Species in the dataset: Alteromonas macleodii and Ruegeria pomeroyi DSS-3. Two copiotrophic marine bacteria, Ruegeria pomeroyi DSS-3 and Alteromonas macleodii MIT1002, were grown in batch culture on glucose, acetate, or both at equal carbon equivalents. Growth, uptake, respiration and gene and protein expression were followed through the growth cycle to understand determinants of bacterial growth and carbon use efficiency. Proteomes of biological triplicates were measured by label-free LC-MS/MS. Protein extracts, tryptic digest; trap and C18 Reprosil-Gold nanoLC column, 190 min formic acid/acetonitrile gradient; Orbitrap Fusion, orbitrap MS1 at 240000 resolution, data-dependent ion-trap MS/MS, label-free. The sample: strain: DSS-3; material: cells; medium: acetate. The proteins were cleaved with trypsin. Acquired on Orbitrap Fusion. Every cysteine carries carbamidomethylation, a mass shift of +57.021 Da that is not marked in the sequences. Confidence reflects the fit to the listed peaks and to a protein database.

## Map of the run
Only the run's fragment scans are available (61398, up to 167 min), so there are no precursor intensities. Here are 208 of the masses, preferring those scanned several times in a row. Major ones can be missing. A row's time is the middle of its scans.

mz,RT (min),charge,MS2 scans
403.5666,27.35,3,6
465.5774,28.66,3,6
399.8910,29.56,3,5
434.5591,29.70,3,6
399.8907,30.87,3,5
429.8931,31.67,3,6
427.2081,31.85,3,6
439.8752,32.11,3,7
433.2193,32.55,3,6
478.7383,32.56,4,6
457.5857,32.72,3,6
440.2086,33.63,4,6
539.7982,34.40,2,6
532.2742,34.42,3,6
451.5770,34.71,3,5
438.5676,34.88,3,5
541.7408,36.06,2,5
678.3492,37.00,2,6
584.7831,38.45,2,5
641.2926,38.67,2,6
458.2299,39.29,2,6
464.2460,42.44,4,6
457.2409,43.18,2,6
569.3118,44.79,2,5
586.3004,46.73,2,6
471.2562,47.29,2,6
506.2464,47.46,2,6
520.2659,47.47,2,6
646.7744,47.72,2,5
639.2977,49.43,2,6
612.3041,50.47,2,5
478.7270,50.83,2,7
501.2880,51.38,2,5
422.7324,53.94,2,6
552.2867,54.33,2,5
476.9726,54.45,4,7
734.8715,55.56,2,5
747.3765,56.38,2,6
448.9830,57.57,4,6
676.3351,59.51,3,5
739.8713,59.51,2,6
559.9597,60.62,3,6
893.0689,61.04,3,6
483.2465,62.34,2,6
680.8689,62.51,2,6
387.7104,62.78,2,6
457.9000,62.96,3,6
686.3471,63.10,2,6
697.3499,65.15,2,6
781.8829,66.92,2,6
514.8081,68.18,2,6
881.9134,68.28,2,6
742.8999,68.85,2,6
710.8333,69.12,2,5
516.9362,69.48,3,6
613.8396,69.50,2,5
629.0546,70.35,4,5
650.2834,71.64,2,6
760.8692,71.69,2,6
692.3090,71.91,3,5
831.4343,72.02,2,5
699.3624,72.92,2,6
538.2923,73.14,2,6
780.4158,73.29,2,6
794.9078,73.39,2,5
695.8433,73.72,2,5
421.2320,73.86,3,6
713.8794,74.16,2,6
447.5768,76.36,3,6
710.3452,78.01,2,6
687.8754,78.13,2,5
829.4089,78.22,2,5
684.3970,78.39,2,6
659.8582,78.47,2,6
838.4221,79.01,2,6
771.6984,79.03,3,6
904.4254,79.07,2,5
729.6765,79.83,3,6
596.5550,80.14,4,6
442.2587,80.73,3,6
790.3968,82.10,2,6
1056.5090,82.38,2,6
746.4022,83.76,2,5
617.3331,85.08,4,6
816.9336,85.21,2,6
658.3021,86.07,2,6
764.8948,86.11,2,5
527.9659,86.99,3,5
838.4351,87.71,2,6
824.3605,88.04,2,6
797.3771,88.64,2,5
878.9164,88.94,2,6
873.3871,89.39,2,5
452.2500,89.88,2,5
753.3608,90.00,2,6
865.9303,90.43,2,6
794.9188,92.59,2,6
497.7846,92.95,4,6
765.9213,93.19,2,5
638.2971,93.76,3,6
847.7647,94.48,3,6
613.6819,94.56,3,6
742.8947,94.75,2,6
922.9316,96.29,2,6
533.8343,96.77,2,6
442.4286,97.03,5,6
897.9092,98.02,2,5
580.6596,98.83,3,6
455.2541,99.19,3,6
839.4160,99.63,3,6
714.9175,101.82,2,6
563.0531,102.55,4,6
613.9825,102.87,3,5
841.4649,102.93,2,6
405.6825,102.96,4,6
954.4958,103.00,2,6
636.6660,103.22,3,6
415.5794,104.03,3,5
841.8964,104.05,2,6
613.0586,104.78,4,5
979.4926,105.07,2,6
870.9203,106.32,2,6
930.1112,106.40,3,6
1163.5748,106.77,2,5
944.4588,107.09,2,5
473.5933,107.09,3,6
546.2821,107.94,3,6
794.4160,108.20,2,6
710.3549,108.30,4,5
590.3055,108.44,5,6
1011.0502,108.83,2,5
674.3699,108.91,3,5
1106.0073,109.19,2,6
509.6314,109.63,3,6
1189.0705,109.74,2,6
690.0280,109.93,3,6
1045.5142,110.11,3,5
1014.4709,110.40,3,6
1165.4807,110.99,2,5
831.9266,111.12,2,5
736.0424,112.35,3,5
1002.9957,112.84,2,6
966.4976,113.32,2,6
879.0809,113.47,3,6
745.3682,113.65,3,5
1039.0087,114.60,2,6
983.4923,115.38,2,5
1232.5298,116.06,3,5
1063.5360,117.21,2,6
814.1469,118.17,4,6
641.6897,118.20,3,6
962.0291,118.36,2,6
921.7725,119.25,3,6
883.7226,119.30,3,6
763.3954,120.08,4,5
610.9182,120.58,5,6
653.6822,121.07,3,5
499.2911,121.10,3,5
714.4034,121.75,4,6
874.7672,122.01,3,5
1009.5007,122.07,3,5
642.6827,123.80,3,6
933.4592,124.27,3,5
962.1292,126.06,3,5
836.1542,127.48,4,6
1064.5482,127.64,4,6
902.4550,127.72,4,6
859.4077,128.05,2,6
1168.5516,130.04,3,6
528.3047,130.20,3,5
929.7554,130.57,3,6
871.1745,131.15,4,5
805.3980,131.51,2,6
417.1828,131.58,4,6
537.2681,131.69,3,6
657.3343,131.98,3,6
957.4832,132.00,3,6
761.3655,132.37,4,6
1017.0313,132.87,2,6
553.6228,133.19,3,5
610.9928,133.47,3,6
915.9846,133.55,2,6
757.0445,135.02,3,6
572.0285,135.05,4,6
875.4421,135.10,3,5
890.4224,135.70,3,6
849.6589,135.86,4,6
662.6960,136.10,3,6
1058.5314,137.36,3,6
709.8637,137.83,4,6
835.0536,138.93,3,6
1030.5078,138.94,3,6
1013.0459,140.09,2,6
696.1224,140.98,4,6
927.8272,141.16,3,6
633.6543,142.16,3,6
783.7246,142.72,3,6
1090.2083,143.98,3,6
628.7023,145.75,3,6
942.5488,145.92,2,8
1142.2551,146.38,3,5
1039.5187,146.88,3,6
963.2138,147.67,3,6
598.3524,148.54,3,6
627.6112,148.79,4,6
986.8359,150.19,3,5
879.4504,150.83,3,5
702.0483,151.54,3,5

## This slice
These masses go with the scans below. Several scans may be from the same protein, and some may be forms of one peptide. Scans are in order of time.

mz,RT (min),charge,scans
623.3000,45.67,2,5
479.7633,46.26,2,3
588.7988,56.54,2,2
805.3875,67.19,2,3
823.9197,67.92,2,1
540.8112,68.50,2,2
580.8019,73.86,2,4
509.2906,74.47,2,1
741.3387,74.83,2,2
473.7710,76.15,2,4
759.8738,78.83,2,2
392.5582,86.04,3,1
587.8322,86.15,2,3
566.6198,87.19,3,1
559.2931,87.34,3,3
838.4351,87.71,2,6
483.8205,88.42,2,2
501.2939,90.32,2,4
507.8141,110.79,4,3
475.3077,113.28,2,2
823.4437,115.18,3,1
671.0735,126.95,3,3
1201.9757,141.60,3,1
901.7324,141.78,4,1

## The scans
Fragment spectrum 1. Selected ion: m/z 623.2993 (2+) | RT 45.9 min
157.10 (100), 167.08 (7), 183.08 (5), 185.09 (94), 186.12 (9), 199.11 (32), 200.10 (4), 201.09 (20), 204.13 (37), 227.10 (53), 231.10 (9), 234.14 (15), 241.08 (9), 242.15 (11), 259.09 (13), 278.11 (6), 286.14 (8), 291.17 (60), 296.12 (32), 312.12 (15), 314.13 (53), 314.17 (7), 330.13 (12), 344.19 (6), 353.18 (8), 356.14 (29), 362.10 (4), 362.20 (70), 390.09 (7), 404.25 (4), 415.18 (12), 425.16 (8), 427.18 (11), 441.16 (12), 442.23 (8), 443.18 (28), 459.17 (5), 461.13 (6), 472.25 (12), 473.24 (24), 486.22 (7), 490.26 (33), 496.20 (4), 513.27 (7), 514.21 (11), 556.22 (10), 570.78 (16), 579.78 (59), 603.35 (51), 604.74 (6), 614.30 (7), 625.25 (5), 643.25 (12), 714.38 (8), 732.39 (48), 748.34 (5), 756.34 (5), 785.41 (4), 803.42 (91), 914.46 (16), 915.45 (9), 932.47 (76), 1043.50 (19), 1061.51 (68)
Assignments: a2 = 157.10; b2-18 = 167.08; int(EA-18) = 183.08; b2 = 185.09; y2-18 = 186.12; int(PE-28) = 199.11; int(QA) = 200.10; int(EA) = 201.09; y2 = 204.13; int(PE) = 227.10; int(EE-28) = 231.10; int(EE-18) = 241.08; int(LQ) = 242.15; int(EE) = 259.09; a3 = 286.14; y3 = 291.17; b3-18 = 296.12; int(EEA-18) = 312.12; b3 = 314.13; int(AEL) = 314.17; int(EEA) = 330.13; y4-18 = 344.19; int(PEE) = 356.14; y4 = 362.20; a4 = 415.18; int(PEEA) = 427.18; int(AELQ) = 442.23; b4 = 443.18; int(EEAE) = 459.17; y5-18 = 472.25; y5-17 = 473.24; a5 = 486.22; y5 = 490.26; b5-18 = 496.20; b5 = 514.21; int(PEEAE) = 556.22; y11-18(2+) = 570.78; y11(2+) = 579.78; y6 = 603.35; p-18(2+) = 614.30; b6-18 = 625.25; b6 = 643.25; y7-18 = 714.38; y7 = 732.39; b7 = 756.34; y8-18 = 785.41; y8 = 803.42; y9-18 = 914.46; y9 = 932.47; y10-18 = 1043.50; y10 = 1061.51
Likeliest peptide: SPEEAELQASGK [very strong, 99%]
Protein: Large ribosomal subunit protein bL9 (rplI, Q5LR48)

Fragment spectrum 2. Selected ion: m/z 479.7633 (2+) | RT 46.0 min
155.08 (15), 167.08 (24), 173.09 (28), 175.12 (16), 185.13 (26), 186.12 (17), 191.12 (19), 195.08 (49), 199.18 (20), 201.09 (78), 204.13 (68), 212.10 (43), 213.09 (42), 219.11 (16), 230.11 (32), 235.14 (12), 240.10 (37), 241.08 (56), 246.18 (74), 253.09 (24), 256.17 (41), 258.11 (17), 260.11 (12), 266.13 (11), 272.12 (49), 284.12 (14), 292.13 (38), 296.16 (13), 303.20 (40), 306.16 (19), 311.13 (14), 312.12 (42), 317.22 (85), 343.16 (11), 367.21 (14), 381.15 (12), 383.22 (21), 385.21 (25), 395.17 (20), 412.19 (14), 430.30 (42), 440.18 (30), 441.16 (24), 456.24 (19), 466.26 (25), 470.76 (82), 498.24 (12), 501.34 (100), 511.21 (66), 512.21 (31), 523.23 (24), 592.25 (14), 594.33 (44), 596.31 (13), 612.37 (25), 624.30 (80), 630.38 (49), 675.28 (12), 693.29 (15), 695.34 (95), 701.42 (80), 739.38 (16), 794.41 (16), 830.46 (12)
Assignments: int(EA-28) = 173.09; int(AL) = 185.13; int(EA) = 201.09; a2 = 230.11; b2-18 = 240.10; b2-17 = 241.08; y2 = 246.18; int(ALA) = 256.17; b2 = 258.11; int(AEA) = 272.12; b3-18 = 311.13; b3-17 = 312.12; y3 = 317.22; int(AEAL) = 385.21; y4 = 430.30; b4-18 = 440.18; b4-17 = 441.16; p-18(2+) = 470.76; y5 = 501.34; b5-18 = 511.21; y6-18 = 612.37; b6-18 = 624.30; y6 = 630.38; b7-18 = 695.34; y7 = 701.42; b8-18 = 794.41; y8 = 830.46
Likeliest peptide: QEAEALAVK [very strong, 99%]
Protein: Large ribosomal subunit protein bL9 (rplI, Q5LR48)
Probably co-isolated: AADHQSTMGAYVGK, 3+, precursor 479.22. Ions: y2 = 204.13; y3 = 303.20; b4 = 395.17; y4 = 466.26; b5 = 523.23; y6 = 594.33

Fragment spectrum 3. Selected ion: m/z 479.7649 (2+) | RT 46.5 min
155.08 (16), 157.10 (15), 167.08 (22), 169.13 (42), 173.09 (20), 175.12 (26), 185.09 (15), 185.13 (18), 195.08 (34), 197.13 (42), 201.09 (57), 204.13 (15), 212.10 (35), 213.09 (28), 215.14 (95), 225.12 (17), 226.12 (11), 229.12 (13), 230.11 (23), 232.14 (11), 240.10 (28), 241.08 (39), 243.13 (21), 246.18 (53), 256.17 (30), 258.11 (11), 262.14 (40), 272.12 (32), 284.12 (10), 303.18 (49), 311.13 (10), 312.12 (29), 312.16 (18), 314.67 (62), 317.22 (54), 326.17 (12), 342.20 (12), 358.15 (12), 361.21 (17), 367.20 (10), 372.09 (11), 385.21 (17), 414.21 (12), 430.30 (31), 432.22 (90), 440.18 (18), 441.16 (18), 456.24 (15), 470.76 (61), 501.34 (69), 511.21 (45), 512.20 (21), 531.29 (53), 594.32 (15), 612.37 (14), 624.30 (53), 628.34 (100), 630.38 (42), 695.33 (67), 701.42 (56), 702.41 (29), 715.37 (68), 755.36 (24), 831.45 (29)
The same precursor as scan 2. Shared peaks include scan 2's b2, y2, y3, y4, y5, y6 and y7.
Assignments: a2 = 230.11; b2-18 = 240.10; b2-17 = 241.08; y2 = 246.18; int(ALA) = 256.17; b2 = 258.11; int(AEA) = 272.12; b3-18 = 311.13; b3-17 = 312.12; y3 = 317.22; int(AEAL) = 385.21; y4 = 430.30; b4-18 = 440.18; b4-17 = 441.16; p-18(2+) = 470.76; y5 = 501.34; b5-18 = 511.21; b5-17 = 512.20; y6-18 = 612.37; b6-18 = 624.30; y6 = 630.38; b7-18 = 695.33; y7 = 701.42
Likeliest peptide: QEAEALAVK [very strong, 99%]
Protein: Large ribosomal subunit protein bL9 (rplI, Q5LR48)
Probably co-isolated: ELSPVEAGR, 2+, precursor 479.25. Ions: y1 = 175.12; y2 = 232.14; b2 = 243.13; y3 = 303.18; y4 = 432.22; y5 = 531.29; y6 = 628.34; y7 = 715.37

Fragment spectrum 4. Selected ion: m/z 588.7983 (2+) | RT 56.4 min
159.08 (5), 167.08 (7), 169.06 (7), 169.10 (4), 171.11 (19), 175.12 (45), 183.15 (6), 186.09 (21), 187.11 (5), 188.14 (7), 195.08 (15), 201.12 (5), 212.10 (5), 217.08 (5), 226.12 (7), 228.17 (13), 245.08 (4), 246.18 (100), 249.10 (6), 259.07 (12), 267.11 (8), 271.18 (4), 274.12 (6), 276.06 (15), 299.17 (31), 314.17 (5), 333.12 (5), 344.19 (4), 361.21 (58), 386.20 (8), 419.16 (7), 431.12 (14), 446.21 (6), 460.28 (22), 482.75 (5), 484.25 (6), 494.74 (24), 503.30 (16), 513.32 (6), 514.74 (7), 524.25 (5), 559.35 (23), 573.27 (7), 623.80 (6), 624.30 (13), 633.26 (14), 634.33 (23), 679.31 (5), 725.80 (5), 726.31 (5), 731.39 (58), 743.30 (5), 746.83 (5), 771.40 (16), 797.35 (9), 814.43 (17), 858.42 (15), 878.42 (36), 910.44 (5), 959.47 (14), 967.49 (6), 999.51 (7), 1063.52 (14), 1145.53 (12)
Assignments: b2 = 171.11; int(GQ) = 186.09; y2-18 = 228.17; y2 = 246.18; a3 = 271.18; b3 = 299.17; int(DVV) = 314.17; int(GQM(ox)) = 333.12; y3 = 361.21; int(M(ox)GDV) = 419.16; b4 = 446.21; y4 = 460.28; y9-18(2+) = 494.74; y5 = 559.35; y7 = 731.39; y8-64 = 814.43; y8 = 878.42; y10-64 = 999.51; y10 = 1063.52
Likeliest peptide: LGQM(ox)GDVVDVK [very strong, 99%]
Protein: Large ribosomal subunit protein bL9 (rplI, Q5LR48)
Probably co-isolated: LCDETGETSHMSIQR, 3+, precursor 588.59. Ions: y1 = 175.12; b2 = 274.12; y4 = 503.30; y5 = 634.33; y6 = 771.40; y7 = 858.42; y8 = 959.47; y10 = 1145.53

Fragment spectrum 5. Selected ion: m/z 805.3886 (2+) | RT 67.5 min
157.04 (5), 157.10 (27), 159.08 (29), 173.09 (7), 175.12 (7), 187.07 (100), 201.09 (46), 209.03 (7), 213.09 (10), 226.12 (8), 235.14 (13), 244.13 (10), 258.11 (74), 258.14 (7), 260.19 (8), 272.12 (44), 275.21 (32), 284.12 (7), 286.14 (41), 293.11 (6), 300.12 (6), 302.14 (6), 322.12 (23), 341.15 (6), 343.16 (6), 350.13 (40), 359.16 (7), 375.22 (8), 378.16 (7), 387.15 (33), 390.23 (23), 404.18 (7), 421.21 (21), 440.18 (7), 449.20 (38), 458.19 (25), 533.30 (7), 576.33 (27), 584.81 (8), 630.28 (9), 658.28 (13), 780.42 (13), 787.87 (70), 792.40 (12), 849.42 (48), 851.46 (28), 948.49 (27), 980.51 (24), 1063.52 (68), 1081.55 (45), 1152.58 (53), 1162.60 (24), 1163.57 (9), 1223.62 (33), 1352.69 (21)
Assignments: a2 = 159.08; int(AT) = 173.09; b2 = 187.07; int(AE) = 201.09; int(DK) = 244.13; b3 = 258.11; int(AAE) = 272.12; y2 = 275.21; int(ATE-18) = 284.12; int(ATE) = 302.14; int(AAEA) = 343.16; a4 = 359.16; b4 = 387.15; y3 = 390.23; int(FSVD) = 449.20; b5 = 458.19; y5 = 576.33; b7 = 630.28; y7 = 780.42; y8 = 851.46; y10 = 1081.55; y11 = 1152.58; y12 = 1223.62
Likeliest peptide: DAAEAATEAGFSVDKK [very strong, 99%]
Protein: Large ribosomal subunit protein bL9 (rplI, Q5LR48)

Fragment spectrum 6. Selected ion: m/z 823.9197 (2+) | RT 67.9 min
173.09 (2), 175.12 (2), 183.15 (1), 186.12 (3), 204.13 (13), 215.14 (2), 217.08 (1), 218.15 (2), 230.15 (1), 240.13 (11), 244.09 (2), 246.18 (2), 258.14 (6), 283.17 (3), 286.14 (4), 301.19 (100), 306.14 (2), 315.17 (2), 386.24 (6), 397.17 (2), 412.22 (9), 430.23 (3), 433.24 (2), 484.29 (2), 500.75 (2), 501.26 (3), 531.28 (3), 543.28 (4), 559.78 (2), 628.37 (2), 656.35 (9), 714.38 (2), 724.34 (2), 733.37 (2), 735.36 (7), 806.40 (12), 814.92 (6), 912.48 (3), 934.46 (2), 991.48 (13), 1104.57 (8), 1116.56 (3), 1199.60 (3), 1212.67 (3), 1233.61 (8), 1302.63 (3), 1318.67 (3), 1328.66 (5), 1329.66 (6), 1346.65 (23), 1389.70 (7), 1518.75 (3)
Assignments: y2-18 = 186.12; y2 = 204.13; a2 = 230.15; b2-18 = 240.13; b2 = 258.14; y3-18 = 283.17; int(EGV) = 286.14; y3 = 301.19; int(GFT) = 306.14; b3 = 315.17; y4-18 = 412.22; y4 = 430.23; y5 = 531.28; b5 = 543.28; a6 = 628.37; b6 = 656.35; y7 = 735.36; y8 = 806.40; p-18(2+) = 814.92; b9 = 912.48; y9 = 934.46; y10 = 991.48; y11 = 1104.57; b11 = 1116.56; b12-18 = 1199.60; y12 = 1233.61; b13-18 = 1328.66; b13-18 13C = 1329.66; b13 = 1346.65; y14 = 1389.70; y15 = 1518.75
Likeliest peptide: KEGVELGQAGFTEPGK [very strong, 99%]
Protein: DUF177 domain-containing protein (SPO2491, Q5LQJ8)

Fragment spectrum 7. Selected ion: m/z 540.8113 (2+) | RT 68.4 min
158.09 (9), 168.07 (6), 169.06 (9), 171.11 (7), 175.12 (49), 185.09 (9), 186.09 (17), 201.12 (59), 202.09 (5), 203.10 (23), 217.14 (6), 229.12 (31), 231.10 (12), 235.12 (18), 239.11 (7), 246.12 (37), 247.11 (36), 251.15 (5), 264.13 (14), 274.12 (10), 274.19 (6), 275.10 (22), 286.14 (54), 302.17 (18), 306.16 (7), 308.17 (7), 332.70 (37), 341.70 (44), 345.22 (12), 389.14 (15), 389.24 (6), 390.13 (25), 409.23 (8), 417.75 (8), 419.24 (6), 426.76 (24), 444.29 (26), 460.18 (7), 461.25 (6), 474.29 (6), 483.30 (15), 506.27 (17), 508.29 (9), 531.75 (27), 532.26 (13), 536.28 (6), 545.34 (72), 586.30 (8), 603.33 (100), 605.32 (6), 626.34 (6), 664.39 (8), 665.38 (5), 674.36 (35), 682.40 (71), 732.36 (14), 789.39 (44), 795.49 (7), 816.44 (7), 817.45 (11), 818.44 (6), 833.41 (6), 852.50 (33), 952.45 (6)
Assignments: y1-17 = 158.09; int(LG) = 171.11; y1 = 175.12; a2 = 201.12; b2 = 229.12; int(HT) = 239.11; int(LH) = 251.15; y2 = 274.19; b3 = 286.14; int(GLH) = 308.17; y6-18(2+) = 332.70; y6(2+) = 341.70; y3 = 345.22; y7-18(2+) = 389.24; y8-18(2+) = 417.75; y8(2+) = 426.76; y4 = 444.29; y9-18(2+) = 474.29; y9(2+) = 483.30; a5 = 508.29; b5 = 536.28; y5 = 545.34; y6-18 = 664.39; y6 = 682.40; y7 = 795.49; y8 = 852.50
Likeliest peptide: DLGLHTVAVR [very strong, 99%]
Protein: Large ribosomal subunit protein bL9 (rplI, Q5LR48)
Probably co-isolated: GQIGAFNTTEAAQSAR, 3+, precursor 541.26. Ions: b2 = 186.09; y4 = 461.25; y7 = 732.36; b8 = 789.39; y8 = 833.41

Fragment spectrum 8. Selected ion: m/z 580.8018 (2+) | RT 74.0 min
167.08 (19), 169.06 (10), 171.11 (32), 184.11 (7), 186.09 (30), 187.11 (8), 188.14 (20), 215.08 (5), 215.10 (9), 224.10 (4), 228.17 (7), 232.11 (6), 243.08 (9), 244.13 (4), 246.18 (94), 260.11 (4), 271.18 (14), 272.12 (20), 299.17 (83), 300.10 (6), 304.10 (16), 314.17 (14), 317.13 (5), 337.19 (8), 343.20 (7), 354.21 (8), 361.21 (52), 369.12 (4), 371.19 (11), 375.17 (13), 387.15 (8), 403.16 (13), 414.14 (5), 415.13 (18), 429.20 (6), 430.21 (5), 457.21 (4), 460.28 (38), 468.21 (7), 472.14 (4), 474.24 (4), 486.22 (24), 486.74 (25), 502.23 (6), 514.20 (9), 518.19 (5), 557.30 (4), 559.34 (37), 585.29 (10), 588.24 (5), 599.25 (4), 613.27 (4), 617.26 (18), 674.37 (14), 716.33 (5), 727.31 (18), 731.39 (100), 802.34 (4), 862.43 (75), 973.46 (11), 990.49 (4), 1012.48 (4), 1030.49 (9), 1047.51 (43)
Compared with scan 4, this peptide measures about 15.99 Da lighter. Shared peaks include that scan's b2, b3, y2, y3, y4, y5 and y7. Shifted by that mass: that scan's b4 to 430.21, y8 to 862.43, y10 to 1047.51.
Assignments: b2 = 171.11; int(GQ) = 186.09; int(DV-28) = 187.11; int(DV) = 215.10; y2-18 = 228.17; int(QM-28) = 232.11; y2 = 246.18; int(QM) = 260.11; a3 = 271.18; int(GDV) = 272.12; b3 = 299.17; int(MGD) = 304.10; int(DVV) = 314.17; int(GQM) = 317.13; y3-18 = 343.20; y3 = 361.21; int(GDVV) = 371.19; int(MGDV) = 403.16; int(DVVD) = 429.20; b4 = 430.21; y4 = 460.28; y9-18(2+) = 486.74; y5 = 559.34; y6 = 674.37; y7 = 731.39; y8 = 862.43; y9-17 = 973.46; y9 = 990.49; y10-17 = 1030.49; y10 = 1047.51
Likeliest peptide: LGQMGDVVDVK [very strong, 99%]
Protein: Large ribosomal subunit protein bL9 (rplI, Q5LR48)

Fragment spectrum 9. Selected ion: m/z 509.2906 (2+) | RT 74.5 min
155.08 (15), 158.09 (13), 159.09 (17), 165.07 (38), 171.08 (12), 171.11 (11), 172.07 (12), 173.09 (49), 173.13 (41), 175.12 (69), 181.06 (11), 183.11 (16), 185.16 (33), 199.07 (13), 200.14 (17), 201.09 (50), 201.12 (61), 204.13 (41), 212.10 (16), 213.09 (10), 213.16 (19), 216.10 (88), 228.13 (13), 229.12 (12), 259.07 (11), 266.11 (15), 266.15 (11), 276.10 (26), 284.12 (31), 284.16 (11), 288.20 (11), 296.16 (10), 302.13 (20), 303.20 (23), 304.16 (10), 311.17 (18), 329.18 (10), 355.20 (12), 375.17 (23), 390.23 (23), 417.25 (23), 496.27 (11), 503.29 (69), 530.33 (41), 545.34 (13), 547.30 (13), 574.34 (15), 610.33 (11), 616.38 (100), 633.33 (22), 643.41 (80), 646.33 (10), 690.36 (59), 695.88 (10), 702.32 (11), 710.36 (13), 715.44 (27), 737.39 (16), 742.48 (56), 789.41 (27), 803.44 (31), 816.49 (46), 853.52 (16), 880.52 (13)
Assignments: y1-17 = 158.09; y1 = 175.12; b2-64 = 212.10; b2-17 = 259.07; b2 = 276.10; y2 = 304.16; b3-64 = 311.17; b3 = 375.17; y3 = 417.25; y4 = 530.33; y5 = 643.41; y6 = 742.48; y7-17 = 853.52
Likeliest peptide: M(ox)QVILLER [very strong, 99%]
Protein: Large ribosomal subunit protein bL9 (rplI, Q5LR48)
Probably co-isolated: TNLGGWSVGK, 2+, precursor 509.77. Ions: y2 = 204.13; b2 = 216.10; y3 = 303.20; b3 = 329.18; y4 = 390.23; y6 = 633.33; y7 = 690.36; y8 = 803.44

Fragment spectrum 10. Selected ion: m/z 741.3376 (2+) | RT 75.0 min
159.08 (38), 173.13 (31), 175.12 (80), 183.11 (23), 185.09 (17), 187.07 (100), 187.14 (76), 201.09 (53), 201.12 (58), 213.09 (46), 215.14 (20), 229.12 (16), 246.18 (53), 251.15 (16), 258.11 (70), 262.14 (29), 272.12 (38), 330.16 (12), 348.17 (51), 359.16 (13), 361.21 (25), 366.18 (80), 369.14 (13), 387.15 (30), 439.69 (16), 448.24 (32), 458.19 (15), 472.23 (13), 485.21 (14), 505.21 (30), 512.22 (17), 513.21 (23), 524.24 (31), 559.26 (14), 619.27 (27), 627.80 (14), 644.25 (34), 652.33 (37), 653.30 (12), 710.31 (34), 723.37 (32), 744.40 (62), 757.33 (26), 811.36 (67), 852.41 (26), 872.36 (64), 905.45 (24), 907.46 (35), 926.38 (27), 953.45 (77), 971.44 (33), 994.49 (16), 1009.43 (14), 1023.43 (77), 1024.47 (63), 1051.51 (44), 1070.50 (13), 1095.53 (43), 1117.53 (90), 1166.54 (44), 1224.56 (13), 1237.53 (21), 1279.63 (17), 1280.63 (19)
Relative to scan 5, this peptide measures about 128.10 Da lighter. Shared peaks include that scan's b2, b3, b4 and b5. Moved by the same mass: that scan's y3 to 262.14 (y2 here), y5 to 448.24 (y4 here), y7 to 652.33 (y6 here), y8 to 723.37 (y7 here), y10 to 953.45 (y9 here).
Assignments: a2 = 159.08; b2 = 187.07; b3 = 258.11; y2 = 262.14; int(AAE) = 272.12; a4 = 359.16; y3 = 361.21; b4-18 = 369.14; b4 = 387.15; y4 = 448.24; b5 = 458.19; y6 = 652.33; y7 = 723.37; y8 = 852.41; y9 = 953.45; y11 = 1095.53; y12 = 1224.56
Likeliest peptide: DAAEAATEAGFSVDK [very strong, 99%]
Protein: Large ribosomal subunit protein bL9 (rplI, Q5LR48)
Probably co-isolated: VTLDGSYGAQVVDR, 2+, precursor 740.37. Ions: y1 = 175.12; b2 = 201.12; y7 = 744.40; y8 = 907.46; y9 = 994.49; y10 = 1051.51; y11 = 1166.54; y12 = 1279.63

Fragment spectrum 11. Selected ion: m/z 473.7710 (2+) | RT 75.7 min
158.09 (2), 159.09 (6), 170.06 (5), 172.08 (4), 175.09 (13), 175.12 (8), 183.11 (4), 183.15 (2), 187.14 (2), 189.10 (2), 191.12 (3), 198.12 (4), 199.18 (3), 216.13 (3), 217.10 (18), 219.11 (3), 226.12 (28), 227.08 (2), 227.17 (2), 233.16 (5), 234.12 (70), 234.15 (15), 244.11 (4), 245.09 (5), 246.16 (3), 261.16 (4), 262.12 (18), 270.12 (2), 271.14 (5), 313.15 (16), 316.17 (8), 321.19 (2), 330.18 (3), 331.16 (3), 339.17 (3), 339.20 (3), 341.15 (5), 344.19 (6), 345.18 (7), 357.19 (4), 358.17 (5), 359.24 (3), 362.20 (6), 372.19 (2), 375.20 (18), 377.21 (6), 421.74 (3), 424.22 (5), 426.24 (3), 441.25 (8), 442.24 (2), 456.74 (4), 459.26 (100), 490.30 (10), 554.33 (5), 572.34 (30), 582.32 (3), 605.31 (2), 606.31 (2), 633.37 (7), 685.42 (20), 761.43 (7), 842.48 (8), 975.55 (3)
Assignments: int(PQ-28) = 198.12; int(LL-28) = 199.18; y2-18 = 216.13; int(PQ) = 226.12; int(LL) = 227.17; int(FL-28) = 233.16; a2 = 234.12; y2 = 234.15; b2-18 = 244.11; b2-17 = 245.09; int(FL) = 261.16; b2 = 262.12; int(PQS) = 313.15; int(LPQ) = 339.20; y3-18 = 344.19; y3-17 = 345.18; b3-18 = 357.19; b3-17 = 358.17; y3 = 362.20; b3 = 375.20; int(LPQS) = 426.24; y4-18 = 441.25; y4 = 459.26; y5-18 = 554.33; y5 = 572.34; y6 = 685.42
Likeliest peptide: NFLLPQSK [very strong, 99%]
Protein: Large ribosomal subunit protein bL9 (rplI, Q5LR48)

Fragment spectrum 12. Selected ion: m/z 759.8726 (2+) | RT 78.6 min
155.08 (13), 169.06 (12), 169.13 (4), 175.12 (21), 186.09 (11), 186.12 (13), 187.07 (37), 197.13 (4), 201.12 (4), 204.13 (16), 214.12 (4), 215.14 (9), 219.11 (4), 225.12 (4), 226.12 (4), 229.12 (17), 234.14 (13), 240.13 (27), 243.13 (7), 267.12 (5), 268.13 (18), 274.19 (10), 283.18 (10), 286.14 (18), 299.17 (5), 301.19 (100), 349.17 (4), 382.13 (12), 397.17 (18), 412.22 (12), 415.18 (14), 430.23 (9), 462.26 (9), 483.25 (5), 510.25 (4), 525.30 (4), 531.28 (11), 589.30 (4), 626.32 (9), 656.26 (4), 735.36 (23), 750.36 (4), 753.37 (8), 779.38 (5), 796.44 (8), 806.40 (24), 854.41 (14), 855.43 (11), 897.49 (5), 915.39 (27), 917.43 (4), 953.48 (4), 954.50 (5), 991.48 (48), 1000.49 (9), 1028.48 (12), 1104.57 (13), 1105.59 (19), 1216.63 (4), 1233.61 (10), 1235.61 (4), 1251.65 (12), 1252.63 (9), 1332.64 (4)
Relative to scan 6, this peptide measures about 128.09 Da lighter. Recurring here: scan 6's y3, y4, y5, y7, y8, y10, y11 and y12. Moved by the same mass: that scan's b3 to 187.07 (b2 here), b5 to 415.18 (b4 here).
Assignments: int(PG) = 155.08; b2-18 = 169.06; int(GQ) = 186.09; y2-18 = 186.12; b2 = 187.07; int(VE-28) = 201.12; y2 = 204.13; int(EL-28) = 215.14; int(EL-18) = 225.12; int(VE) = 229.12; int(EL) = 243.13; b3-18 = 268.13; y3-18 = 283.18; b3 = 286.14; int(LGQ) = 299.17; y3 = 301.19; b4-18 = 397.17; y4-18 = 412.22; b4 = 415.18; y4 = 430.23; b5-18 = 510.25; y5 = 531.28; y7 = 735.36; y8 = 806.40; y9-17 = 917.43; y10 = 991.48; y11 = 1104.57; y12 = 1233.61
Likeliest peptide: EGVELGQAGFTEPGK [very strong, 99%]
Protein: DUF177 domain-containing protein (SPO2491, Q5LQJ8)

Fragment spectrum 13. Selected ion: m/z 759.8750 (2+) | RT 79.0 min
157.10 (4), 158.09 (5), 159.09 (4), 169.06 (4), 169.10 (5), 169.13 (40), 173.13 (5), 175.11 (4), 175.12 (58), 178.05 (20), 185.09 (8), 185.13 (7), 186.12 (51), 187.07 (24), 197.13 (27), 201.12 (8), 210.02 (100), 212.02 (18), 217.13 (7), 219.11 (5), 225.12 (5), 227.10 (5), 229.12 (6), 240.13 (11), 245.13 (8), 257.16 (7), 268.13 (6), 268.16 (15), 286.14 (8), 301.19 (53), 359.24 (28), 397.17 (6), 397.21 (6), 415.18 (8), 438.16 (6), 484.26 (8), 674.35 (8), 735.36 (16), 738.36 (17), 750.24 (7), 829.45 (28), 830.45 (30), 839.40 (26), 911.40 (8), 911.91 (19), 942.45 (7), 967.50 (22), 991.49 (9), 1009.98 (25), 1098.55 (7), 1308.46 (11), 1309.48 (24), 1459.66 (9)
Same precursor as scan 12 and at about the same time. Recurring here: that scan's b2, b3, b4, y3, y7 and y10.
Assignments: b2-18 = 169.06; y2-18 = 186.12; b2 = 187.07; b3-18 = 268.13; b3 = 286.14; y3 = 301.19; b4-18 = 397.17; b4 = 415.18; y7 = 735.36; y10 = 991.49
Likeliest peptide: EGVELGQAGFTEPGK [strong, 90%]
Protein: DUF177 domain-containing protein (SPO2491, Q5LQJ8)

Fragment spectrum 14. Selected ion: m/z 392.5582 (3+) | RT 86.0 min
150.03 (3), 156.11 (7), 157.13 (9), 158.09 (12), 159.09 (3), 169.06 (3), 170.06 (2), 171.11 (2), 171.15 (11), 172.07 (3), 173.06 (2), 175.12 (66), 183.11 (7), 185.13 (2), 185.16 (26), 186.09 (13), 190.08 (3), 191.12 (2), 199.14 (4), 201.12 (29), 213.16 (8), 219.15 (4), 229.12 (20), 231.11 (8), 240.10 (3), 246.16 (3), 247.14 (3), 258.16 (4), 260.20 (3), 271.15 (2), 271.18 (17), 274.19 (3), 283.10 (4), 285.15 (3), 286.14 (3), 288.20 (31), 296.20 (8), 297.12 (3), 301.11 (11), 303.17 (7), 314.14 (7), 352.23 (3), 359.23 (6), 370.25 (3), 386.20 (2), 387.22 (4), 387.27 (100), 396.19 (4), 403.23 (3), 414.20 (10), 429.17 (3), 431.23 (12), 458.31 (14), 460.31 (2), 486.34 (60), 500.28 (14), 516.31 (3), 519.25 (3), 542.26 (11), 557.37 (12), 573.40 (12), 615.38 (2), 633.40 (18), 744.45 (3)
Assignments: y1-17 = 158.09; int(VV-28) = 171.15; int(DG) = 173.06; y1 = 175.12; int(VI-28) = 185.16; int(GQ) = 186.09; int(VV) = 199.14; a2 = 201.12; int(VI) = 213.16; int(FV-28) = 219.15; b2 = 229.12; int(FV) = 247.14; y2-17 = 271.18; b3 = 286.14; y2 = 288.20; int(DGQ) = 301.11; int(GQQ) = 314.14; y3-17 = 370.25; a4 = 386.20; y3 = 387.27; b4-18 = 396.19; b4 = 414.20; int(DGQQ) = 429.17; y4 = 486.34; b5 = 542.26; y5 = 633.40
Likeliest peptide: LDGQQFVVIR selected as M+1 [very strong, 99%]
Protein: Large ribosomal subunit protein bL9 (rplI, Q5LR48)

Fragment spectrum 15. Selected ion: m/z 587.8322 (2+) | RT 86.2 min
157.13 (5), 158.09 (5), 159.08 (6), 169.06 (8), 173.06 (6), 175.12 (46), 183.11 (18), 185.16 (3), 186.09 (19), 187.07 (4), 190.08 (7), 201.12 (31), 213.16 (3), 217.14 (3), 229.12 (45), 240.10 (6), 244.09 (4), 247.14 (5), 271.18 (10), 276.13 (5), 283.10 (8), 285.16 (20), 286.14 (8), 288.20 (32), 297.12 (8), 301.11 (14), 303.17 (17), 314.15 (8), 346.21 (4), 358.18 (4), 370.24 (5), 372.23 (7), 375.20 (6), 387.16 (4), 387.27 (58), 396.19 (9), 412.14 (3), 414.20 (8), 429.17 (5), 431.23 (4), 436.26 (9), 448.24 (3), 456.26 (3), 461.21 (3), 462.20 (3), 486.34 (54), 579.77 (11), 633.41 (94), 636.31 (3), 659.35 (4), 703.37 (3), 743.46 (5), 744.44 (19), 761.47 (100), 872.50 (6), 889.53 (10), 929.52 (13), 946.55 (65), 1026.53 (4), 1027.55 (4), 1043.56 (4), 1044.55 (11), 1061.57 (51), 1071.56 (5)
Assignments: y1-17 = 158.09; int(DG) = 173.06; y1 = 175.12; int(VI-28) = 185.16; int(GQ) = 186.09; a2 = 201.12; int(VI) = 213.16; b2 = 229.12; int(FV) = 247.14; y2-17 = 271.18; int(QF) = 276.13; b3 = 286.14; y2 = 288.20; int(DGQ) = 301.11; int(GQQ) = 314.15; int(FVV) = 346.21; y3-17 = 370.24; int(QFV) = 375.20; y3 = 387.27; b4-18 = 396.19; b4 = 414.20; int(DGQQ) = 429.17; int(GQQF) = 461.21; y4 = 486.34; y5 = 633.41; y6-17 = 744.44; y6 = 761.47; y7-17 = 872.50; y7 = 889.53; y8-17 = 929.52; y8 = 946.55; y9-18 = 1043.56; y9-17 = 1044.55; y9 = 1061.57
Likeliest peptide: LDGQQFVVIR [very strong, 99%]
Protein: Large ribosomal subunit protein bL9 (rplI, Q5LR48)

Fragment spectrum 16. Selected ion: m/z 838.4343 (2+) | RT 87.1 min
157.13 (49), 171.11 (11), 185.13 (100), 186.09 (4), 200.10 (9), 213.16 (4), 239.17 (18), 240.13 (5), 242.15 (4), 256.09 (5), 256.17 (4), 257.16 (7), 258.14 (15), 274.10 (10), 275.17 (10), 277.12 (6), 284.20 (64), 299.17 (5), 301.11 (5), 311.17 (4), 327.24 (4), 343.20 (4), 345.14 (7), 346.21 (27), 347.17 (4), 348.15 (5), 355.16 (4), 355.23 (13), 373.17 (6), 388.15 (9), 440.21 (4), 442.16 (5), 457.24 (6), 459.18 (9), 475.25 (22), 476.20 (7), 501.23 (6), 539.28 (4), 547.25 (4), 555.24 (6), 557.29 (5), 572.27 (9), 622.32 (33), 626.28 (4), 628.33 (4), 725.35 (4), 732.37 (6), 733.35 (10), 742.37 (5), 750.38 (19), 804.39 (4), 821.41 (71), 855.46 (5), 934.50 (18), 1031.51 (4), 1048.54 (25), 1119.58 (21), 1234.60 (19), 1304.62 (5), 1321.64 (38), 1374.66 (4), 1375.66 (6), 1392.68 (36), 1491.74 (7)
Assignments: a2 = 157.13; int(VA) = 171.11; b2 = 185.13; int(AN) = 186.09; int(AQ) = 200.10; int(LV) = 213.16; int(ASD-18) = 256.09; y2-18 = 257.16; y2-17 = 258.14; int(ASD) = 274.10; y2 = 275.17; int(FE) = 277.12; b3 = 284.20; int(ANI) = 299.17; int(DAN) = 301.11; a4 = 327.24; int(ASDA) = 345.14; y3 = 346.21; int(AQF) = 347.17; int(FEA) = 348.15; b4 = 355.23; int(VASD) = 373.17; int(SDAN) = 388.15; y4-18 = 457.24; y4 = 475.25; b6-18 = 539.28; b6 = 557.29; y5 = 622.32; b7 = 628.33; b8-17 = 725.35; y6-18 = 732.37; y6-17 = 733.35; b8 = 742.37; y6 = 750.38; y7-17 = 804.39; y7 = 821.41; b9 = 855.46; y8 = 934.50; y9-17 = 1031.51; y9 = 1048.54; y10 = 1119.58; y11 = 1234.60; y12-17 = 1304.62; y12 = 1321.64; y13-18 = 1374.66; y13-17 = 1375.66; y13 = 1392.68; y14 = 1491.74
Likeliest peptide: ALVASDANIAQFEAQK [very strong, 99%]
Protein: Large ribosomal subunit protein bL9 (rplI, Q5LR48)

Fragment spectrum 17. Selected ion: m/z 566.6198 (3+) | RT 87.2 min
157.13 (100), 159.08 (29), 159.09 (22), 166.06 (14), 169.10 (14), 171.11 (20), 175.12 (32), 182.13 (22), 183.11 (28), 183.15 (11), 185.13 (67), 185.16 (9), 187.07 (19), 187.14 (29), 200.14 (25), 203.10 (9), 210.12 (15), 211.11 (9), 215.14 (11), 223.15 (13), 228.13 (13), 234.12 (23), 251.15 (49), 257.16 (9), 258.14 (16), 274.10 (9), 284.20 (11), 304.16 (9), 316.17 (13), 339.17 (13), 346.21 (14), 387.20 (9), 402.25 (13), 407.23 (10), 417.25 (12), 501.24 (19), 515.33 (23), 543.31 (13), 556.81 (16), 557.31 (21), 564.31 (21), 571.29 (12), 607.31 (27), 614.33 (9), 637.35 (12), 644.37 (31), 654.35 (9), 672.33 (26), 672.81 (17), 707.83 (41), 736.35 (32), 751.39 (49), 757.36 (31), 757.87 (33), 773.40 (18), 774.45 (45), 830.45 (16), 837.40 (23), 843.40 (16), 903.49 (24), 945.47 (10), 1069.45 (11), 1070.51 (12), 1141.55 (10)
Assignments: a2 = 157.13; b2 = 185.13; y2-18 = 257.16; y2-17 = 258.14; int(ASD) = 274.10; b3 = 284.20; y3 = 346.21; y10(2+) = 571.29; y13(2+) = 707.83; y14(2+) = 757.36; y14(2+) 13C = 757.87; y7 = 843.40; y9 = 1070.51; y10 = 1141.55
Likeliest peptide: ALVASDANIAQFEAQK with a sodium ion in place of a proton (+21.982 Da); the site is not settled [weak, 40%]; anything else [weak, 60%]
Protein: Large ribosomal subunit protein bL9 (rplI, Q5LR48), if the peptide is right

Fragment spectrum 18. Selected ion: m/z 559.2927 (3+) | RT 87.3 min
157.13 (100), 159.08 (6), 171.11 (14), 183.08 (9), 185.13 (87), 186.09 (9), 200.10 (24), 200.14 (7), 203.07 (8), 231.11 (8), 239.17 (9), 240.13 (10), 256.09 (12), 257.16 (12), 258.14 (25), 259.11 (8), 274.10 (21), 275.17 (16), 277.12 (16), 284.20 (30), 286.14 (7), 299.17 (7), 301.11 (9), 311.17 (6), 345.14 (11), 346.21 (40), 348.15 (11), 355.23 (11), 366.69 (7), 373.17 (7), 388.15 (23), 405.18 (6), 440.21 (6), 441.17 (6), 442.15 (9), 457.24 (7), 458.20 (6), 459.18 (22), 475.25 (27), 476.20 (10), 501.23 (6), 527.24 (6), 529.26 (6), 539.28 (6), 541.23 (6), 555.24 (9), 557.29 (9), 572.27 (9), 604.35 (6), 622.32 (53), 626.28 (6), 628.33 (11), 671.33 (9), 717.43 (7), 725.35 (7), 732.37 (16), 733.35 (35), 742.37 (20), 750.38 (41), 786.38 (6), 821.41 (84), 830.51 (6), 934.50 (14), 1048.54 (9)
Same neutral mass as scan 16, in a different charge state and at about the same time. Recurring here: that scan's y2, y3, y4, y5, y6, y7, y8 and y9.
Assignments: a2 = 157.13; int(AS) = 159.08; int(VA) = 171.11; b2 = 185.13; int(AN) = 186.09; int(AQ) = 200.10; int(SD) = 203.07; int(ASD-18) = 256.09; y2-18 = 257.16; y2-17 = 258.14; int(FE-18) = 259.11; int(ASD) = 274.10; y2 = 275.17; int(FE) = 277.12; b3 = 284.20; int(ANI) = 299.17; int(DAN) = 301.11; int(ASDA) = 345.14; y3 = 346.21; int(FEA) = 348.15; b4 = 355.23; y6-18(2+) = 366.69; int(VASD) = 373.17; int(SDAN) = 388.15; int(QFE) = 405.18; y4-18 = 457.24; y4 = 475.25; b6-18 = 539.28; b6 = 557.29; y5 = 622.32; b7 = 628.33; b8-17 = 725.35; y6-18 = 732.37; y6-17 = 733.35; b8 = 742.37; y6 = 750.38; y7 = 821.41; y8 = 934.50; y9 = 1048.54
Likeliest peptide: ALVASDANIAQFEAQK [very strong, 99%]
Protein: Large ribosomal subunit protein bL9 (rplI, Q5LR48)

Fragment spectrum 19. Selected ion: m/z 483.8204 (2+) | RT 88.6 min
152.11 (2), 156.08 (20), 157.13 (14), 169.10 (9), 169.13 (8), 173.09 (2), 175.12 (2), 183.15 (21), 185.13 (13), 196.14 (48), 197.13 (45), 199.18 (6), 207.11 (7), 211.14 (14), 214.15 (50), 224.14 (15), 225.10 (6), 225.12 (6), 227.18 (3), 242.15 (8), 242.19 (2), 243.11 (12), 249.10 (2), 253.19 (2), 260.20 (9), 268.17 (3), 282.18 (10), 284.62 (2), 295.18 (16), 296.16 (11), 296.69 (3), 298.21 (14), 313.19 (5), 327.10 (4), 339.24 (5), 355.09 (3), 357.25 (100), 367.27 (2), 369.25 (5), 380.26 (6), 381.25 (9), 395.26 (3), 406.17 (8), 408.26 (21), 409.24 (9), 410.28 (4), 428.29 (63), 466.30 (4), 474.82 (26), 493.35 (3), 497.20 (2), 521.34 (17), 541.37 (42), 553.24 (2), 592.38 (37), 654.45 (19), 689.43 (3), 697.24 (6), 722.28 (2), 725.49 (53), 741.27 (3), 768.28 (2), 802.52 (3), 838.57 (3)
Assignments: int(IA-28) = 157.13; int(AP) = 169.10; int(PI-28) = 183.15; int(IA) = 185.13; int(LI-28) = 199.18; int(PI) = 211.14; a2 = 214.15; b2-18 = 224.14; b2-17 = 225.12; int(LI) = 227.18; b2 = 242.15; y2-18 = 242.19; y2 = 260.20; int(IAP) = 282.18; b3-18 = 295.18; b3-17 = 296.16; int(IAL) = 298.21; b3 = 313.19; y3-18 = 339.24; y3 = 357.25; int(ALIA) = 369.25; int(LIAP) = 395.26; b4-18 = 408.26; b4-17 = 409.24; y4 = 428.29; p-18(2+) = 474.82; b5-18 = 521.34; y5 = 541.37; b6-18 = 592.38; y6 = 654.45; b7-18 = 689.43; y7 = 725.49; b8-18 = 802.52; y8 = 838.57
Likeliest peptide: QIALIAPIK [very strong, 99%]
Protein: Large ribosomal subunit protein bL9 (rplI, Q5LR48)

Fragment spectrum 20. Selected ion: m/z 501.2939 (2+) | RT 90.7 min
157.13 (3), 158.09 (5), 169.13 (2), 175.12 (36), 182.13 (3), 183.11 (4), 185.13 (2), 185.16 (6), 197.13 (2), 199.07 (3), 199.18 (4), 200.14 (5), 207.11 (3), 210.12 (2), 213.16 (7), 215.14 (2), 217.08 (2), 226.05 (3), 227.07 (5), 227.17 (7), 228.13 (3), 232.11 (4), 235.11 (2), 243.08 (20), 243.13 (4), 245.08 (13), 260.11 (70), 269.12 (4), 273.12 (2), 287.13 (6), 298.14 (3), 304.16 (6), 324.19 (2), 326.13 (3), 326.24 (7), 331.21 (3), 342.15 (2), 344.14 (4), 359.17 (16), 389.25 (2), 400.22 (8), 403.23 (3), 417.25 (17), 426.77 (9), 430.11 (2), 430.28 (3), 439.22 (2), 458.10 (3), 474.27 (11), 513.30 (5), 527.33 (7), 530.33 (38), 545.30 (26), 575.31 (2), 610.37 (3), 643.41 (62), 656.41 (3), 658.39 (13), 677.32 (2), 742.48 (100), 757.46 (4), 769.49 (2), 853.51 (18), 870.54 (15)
Compared with scan 9, the neutral mass is about 15.99 Da lighter. The peaks in common include that scan's y1, y2, y3, y4, y5 and y6. Shifted by that mass: scan 9's b2 to 260.11, b3 to 359.17.
Assignments: y1-17 = 158.09; y1 = 175.12; int(VI-28) = 185.16; int(IL-28) = 199.18; int(QV-28) = 200.14; int(VI) = 213.16; int(LE-28) = 215.14; int(IL) = 227.17; int(QV) = 228.13; a2 = 232.11; b2-17 = 243.08; int(LE) = 243.13; b2 = 260.11; y2-17 = 287.13; y2 = 304.16; int(VIL) = 326.24; b3-17 = 342.15; b3 = 359.17; y3-17 = 400.22; y3 = 417.25; y7-18(2+) = 426.77; y4-17 = 513.30; y4 = 530.33; y5 = 643.41; y6 = 742.48; y7-17 = 853.51; y7 = 870.54
Likeliest peptide: MQVILLER [very strong, 99%]
Protein: Large ribosomal subunit protein bL9 (rplI, Q5LR48)

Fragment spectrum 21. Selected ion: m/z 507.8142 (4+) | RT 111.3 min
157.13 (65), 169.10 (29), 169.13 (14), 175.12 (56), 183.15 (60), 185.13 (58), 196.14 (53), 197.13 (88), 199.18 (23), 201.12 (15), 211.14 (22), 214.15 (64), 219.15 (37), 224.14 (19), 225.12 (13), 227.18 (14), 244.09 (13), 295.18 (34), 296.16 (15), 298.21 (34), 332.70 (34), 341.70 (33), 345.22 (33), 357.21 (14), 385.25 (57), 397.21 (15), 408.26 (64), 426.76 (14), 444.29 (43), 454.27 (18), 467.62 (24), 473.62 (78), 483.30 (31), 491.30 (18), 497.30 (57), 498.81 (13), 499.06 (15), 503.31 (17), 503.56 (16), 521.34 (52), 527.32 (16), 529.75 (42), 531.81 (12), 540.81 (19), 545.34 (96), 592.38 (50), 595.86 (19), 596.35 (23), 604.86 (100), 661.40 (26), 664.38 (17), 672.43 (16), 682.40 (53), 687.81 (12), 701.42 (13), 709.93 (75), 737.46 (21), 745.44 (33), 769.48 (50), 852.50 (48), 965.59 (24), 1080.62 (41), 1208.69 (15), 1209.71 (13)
Compared with scan 7, the neutral mass is about 947.62 Da heavier. Recurring here: scan 7's y3, y4, y5, y6, y6(2+), y8, y8(2+) and y9(2+).
Assignments: int(IA-28) = 157.13; int(AP) = 169.10; y1 = 175.12; int(PI-28) = 183.15; int(IA) = 185.13; int(LI-28) = 199.18; int(TV) = 201.12; int(PI) = 211.14; a2 = 214.15; b2-18 = 224.14; b2-17 = 225.12; int(LI) = 227.18; b3-18 = 295.18; b3-17 = 296.16; int(IAL) = 298.21; y6-18(2+) = 332.70; y6(2+) = 341.70; y3 = 345.22; int(IKD) = 357.21; b4-18 = 408.26; y8(2+) = 426.76; y4 = 444.29; int(PIKD) = 454.27; y13(3+) = 473.62; y9(2+) = 483.30; y14(3+) = 497.30; p-18(4+) = 503.31; p-17(4+) = 503.56; b5-18 = 521.34; y10-18(2+) = 531.81; y10(2+) = 540.81; y5 = 545.34; b6-18 = 592.38; y11-18(2+) = 595.86; y11-18(2+) 13C = 596.35; y11(2+) = 604.86; y12(2+) = 661.40; y6-18 = 664.38; y6 = 682.40; y13(2+) = 709.93; y14(2+) = 745.44; y8 = 852.50; y9 = 965.59; y10 = 1080.62
Likeliest peptide: QIALIAPIKDLGLHTVAVR [very strong, 99%]
Protein: Large ribosomal subunit protein bL9 (rplI, Q5LR48)

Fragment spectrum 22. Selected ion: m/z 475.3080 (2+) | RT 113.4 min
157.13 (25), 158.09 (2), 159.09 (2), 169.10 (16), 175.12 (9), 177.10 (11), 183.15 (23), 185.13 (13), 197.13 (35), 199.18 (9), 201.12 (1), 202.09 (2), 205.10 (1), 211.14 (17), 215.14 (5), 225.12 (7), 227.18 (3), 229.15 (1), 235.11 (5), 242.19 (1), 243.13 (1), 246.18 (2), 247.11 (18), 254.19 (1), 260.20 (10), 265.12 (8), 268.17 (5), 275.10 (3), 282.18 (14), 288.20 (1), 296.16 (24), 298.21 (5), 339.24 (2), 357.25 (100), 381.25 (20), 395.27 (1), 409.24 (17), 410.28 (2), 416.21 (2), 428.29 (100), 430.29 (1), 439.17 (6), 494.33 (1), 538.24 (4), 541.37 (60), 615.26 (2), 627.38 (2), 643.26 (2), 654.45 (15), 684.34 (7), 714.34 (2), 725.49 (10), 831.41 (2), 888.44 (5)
Relative to scan 19, this peptide measures about 17.02 Da lighter. The peaks in common include scan 19's y2, y3, y4, y5, y6 and y7. Moved by the same mass: scan 19's b2 to 225.12, b3 to 296.16.
Assignments: int(IA-28) = 157.13; int(AP) = 169.10; int(PI-28) = 183.15; int(IA) = 185.13; a2 = 197.13; int(LI-28) = 199.18; int(PI) = 211.14; b2 = 225.12; int(LI) = 227.18; y2-18 = 242.19; y2 = 260.20; a3 = 268.17; int(IAP) = 282.18; b3 = 296.16; int(IAL) = 298.21; y3-18 = 339.24; y3 = 357.25; a4 = 381.25; int(LIAP) = 395.27; b4 = 409.24; y4-18 = 410.28; y4 = 428.29; y5 = 541.37; y6 = 654.45; y7 = 725.49
Likeliest peptide: (pyro)-QIALIAPIK [very strong, 99%]
Protein: Large ribosomal subunit protein bL9 (rplI, Q5LR48)

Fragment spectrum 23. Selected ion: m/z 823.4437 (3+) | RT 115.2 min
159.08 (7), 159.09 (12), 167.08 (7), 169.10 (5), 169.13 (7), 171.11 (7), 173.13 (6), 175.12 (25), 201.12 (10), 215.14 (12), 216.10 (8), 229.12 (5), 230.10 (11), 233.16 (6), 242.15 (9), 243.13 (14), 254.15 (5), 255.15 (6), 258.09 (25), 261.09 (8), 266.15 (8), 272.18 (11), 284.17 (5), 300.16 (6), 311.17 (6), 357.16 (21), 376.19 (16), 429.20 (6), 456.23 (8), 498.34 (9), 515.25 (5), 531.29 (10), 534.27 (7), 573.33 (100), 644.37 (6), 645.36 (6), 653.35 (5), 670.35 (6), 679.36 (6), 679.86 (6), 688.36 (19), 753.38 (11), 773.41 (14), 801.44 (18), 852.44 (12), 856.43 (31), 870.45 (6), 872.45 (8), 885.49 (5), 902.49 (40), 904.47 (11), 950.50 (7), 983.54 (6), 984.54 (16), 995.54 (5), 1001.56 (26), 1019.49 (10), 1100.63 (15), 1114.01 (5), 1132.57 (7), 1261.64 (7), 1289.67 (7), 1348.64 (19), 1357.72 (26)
Assignments: int(LG) = 171.11; int(TV-28) = 173.13; y1 = 175.12; int(TV) = 201.12; a2 = 215.14; int(DL) = 229.12; int(PC-28) = 230.10; int(IQ) = 242.15; b2 = 243.13; int(PC) = 258.09; int(ADL) = 300.16; int(PCV) = 357.16; b4 = 429.20; int(PCVV) = 456.23; y5 = 573.33; b7 = 670.35; y12(2+) = 679.36; y12(2+) 13C = 679.86; y6 = 688.36; b8-18 = 753.38; y7 = 801.44; b9-18 = 852.44; b9 = 870.45; y8 = 902.49; b10 = 983.54; y9-17 = 984.54; y9 = 1001.56; y10 = 1100.63; y12 = 1357.72
Likeliest peptide: LEADLGATVIQPCVVTLDPVTTR [very strong, 99%]
Protein: DUF177 domain-containing protein (SPO2491, Q5LQJ8)

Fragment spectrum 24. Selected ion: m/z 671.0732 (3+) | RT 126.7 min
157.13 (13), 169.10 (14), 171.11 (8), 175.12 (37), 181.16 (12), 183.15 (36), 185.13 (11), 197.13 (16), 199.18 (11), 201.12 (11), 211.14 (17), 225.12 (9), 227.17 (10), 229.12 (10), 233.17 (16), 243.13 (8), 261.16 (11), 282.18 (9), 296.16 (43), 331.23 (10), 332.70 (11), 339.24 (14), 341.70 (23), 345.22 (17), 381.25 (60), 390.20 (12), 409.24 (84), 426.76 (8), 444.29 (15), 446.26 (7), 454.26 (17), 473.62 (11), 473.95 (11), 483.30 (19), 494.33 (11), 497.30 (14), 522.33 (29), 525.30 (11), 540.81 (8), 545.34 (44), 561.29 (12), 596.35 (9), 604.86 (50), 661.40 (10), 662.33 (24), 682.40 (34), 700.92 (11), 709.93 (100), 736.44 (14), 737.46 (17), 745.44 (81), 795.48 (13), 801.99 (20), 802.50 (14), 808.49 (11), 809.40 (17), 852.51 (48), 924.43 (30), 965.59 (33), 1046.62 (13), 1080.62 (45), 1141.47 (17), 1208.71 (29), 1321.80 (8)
Against scan 21, the neutral mass is about 17.03 Da lighter. Recurring here: scan 21's y9, y9(2+), y10, y10(2+), y11(2+), y12(2+), y13(2+) and y14(2+).
Assignments: int(IA-28) = 157.13; int(AP) = 169.10; int(LG) = 171.11; y1 = 175.12; int(PI-28) = 183.15; int(IA) = 185.13; a2 = 197.13; int(LI-28) = 199.18; int(TV) = 201.12; int(PI) = 211.14; b2 = 225.12; int(LI) = 227.17; int(DL) = 229.12; int(IAP) = 282.18; b3 = 296.16; y6-18(2+) = 332.70; int(PIK) = 339.24; y6(2+) = 341.70; y3 = 345.22; a4 = 381.25; b4 = 409.24; y8(2+) = 426.76; y4 = 444.29; int(PIKD) = 454.26; y9(2+) = 483.30; a5 = 494.33; b5 = 522.33; y10(2+) = 540.81; y5 = 545.34; y11(2+) = 604.86; y12(2+) = 661.40; y6 = 682.40; y13-18(2+) = 700.92; y13(2+) = 709.93; y14-18(2+) = 736.44; y14(2+) = 745.44; y7 = 795.48; y15(2+) = 801.99; y8 = 852.51; y9 = 965.59; b10 = 1046.62; y10 = 1080.62; y11 = 1208.71; y12 = 1321.80
Likeliest peptide: (pyro)-QIALIAPIKDLGLHTVAVR [very strong, 99%]
Protein: Large ribosomal subunit protein bL9 (rplI, Q5LR48)
Probably co-isolated: LFELEDTELDFTDDALK, 3+, precursor 671.99. Ions: b2 = 261.16; y3 = 331.23; b3 = 390.20; y4 = 446.26; y5 = 561.29; y6 = 662.33; y8 = 924.43

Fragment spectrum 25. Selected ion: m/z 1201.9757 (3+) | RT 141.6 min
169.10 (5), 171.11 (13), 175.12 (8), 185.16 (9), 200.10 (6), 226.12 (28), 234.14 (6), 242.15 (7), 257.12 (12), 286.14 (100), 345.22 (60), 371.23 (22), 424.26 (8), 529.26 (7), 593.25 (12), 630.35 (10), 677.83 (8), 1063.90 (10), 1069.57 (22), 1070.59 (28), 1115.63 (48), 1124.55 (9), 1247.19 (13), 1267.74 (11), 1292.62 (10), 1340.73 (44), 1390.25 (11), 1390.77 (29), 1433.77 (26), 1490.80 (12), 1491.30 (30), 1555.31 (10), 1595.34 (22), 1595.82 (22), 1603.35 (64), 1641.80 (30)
Assignments: int(PA) = 169.10; b2 = 171.11; y1 = 175.12; int(AQ) = 200.10; int(PQ) = 226.12; int(QL) = 242.15; int(QQ) = 257.12; b3 = 286.14; y3 = 345.22; y6 = 630.35; y10 = 1070.59; y21(2+) = 1115.63; y25(2+) = 1340.73; y26(2+) = 1390.25; y27(2+) = 1433.77; y28(2+) = 1490.80; y28(2+) 13C = 1491.30; y30(2+) = 1603.35
Likeliest peptide: VADLPQNSVTSFDLRPAPAQLAEIAQQLGLDGLR [strong, 90%]
Protein: DUF177 domain-containing protein (SPO2491, Q5LQJ8)

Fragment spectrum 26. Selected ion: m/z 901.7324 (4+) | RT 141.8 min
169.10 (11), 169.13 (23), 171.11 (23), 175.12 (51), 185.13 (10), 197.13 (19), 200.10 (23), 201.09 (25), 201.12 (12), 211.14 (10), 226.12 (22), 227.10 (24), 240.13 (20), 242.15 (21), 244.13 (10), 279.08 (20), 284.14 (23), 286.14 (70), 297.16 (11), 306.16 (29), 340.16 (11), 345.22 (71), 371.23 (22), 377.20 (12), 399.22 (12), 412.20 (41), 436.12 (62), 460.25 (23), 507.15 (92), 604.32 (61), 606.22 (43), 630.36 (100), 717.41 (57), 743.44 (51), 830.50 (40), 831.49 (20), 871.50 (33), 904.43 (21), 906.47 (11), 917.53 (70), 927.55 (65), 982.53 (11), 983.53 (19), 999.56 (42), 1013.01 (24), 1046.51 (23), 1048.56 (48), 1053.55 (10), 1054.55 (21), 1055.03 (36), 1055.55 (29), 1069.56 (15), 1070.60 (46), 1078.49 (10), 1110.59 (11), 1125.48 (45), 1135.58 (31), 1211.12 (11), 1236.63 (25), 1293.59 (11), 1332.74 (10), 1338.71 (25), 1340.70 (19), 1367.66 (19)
The same neutral mass as scan 25, in a different charge state and at about the same time. The peaks in common include scan 25's b2, b3, y1, y3, y6, y10 and y25(2+).
Assignments: b2 = 171.11; y1 = 175.12; int(APA) = 240.13; b3 = 286.14; int(PAQ) = 297.16; int(PQN) = 340.16; y3 = 345.22; a4 = 371.23; b4 = 399.22; y4 = 460.25; y6 = 630.36; y7 = 743.44; y8 = 871.50; b17(2+) = 906.47; y9-17 = 982.53; y9 = 999.56; y10-17 = 1053.55; b20(2+) = 1054.55; y10 = 1070.60; b23(2+) = 1211.12; y25(2+) = 1340.70
Likeliest peptide: VADLPQNSVTSFDLRPAPAQLAEIAQQLGLDGLR [strong, 90%]
Protein: DUF177 domain-containing protein (SPO2491, Q5LQJ8)

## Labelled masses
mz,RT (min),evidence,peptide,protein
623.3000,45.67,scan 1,SPEEAELQASGK,rplI
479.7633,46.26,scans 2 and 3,QEAEALAVK,rplI
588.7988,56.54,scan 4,LGQM(ox)GDVVDVK,rplI
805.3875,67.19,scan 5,DAAEAATEAGFSVDKK,rplI
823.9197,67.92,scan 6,KEGVELGQAGFTEPGK,DUF177 domain-containing protein (Q5LQJ8)
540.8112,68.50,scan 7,DLGLHTVAVR,rplI
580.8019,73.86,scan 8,LGQMGDVVDVK,rplI
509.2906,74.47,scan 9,M(ox)QVILLER,rplI
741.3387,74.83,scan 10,DAAEAATEAGFSVDK,rplI
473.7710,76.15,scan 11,NFLLPQSK,rplI
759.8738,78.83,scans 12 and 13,EGVELGQAGFTEPGK,DUF177 domain-containing protein (Q5LQJ8)
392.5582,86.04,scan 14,LDGQQFVVIR selected as M+1,rplI
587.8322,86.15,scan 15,LDGQQFVVIR,rplI
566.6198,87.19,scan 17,ALVASDANIAQFEAQK + a sodium ion in place of a proton (+21.982 Da) (site open) (only a guess),"rplI, if the peptide is right"
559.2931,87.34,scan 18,ALVASDANIAQFEAQK,rplI
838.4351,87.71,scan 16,ALVASDANIAQFEAQK,rplI
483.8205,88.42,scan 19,QIALIAPIK,rplI
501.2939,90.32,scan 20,MQVILLER,rplI
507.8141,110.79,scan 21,QIALIAPIKDLGLHTVAVR,rplI
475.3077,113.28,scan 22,(pyro)-QIALIAPIK,rplI
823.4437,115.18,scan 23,LEADLGATVIQPCVVTLDPVTTR,DUF177 domain-containing protein (Q5LQJ8)
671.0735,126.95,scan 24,(pyro)-QIALIAPIKDLGLHTVAVR,rplI
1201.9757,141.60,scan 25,VADLPQNSVTSFDLRPAPAQLAEIAQQLGLDGLR,DUF177 domain-containing protein (Q5LQJ8)
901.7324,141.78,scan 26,VADLPQNSVTSFDLRPAPAQLAEIAQQLGLDGLR,DUF177 domain-containing protein (Q5LQJ8)

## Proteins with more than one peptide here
- Scans 1, 2, 3, 4, 5, 7, 8, 9, 10, 11, 14, 15, 16, 18, 19, 20, 21, 22 and 24: 12 peptides of Large ribosomal subunit protein bL9 (rplI, Q5LR48). These scans cover residues 1-8, 12-22, 28-51, 63-81, 97-131 and 147-158 of its 200 residues. Scan 17 may belong here too.
- Scans 6, 12, 13, 23, 25 and 26: 4 peptides of DUF177 domain-containing protein (SPO2491, Q5LQJ8). These scans cover residues 32-65, 83-105 and 162-177 of its 202 residues.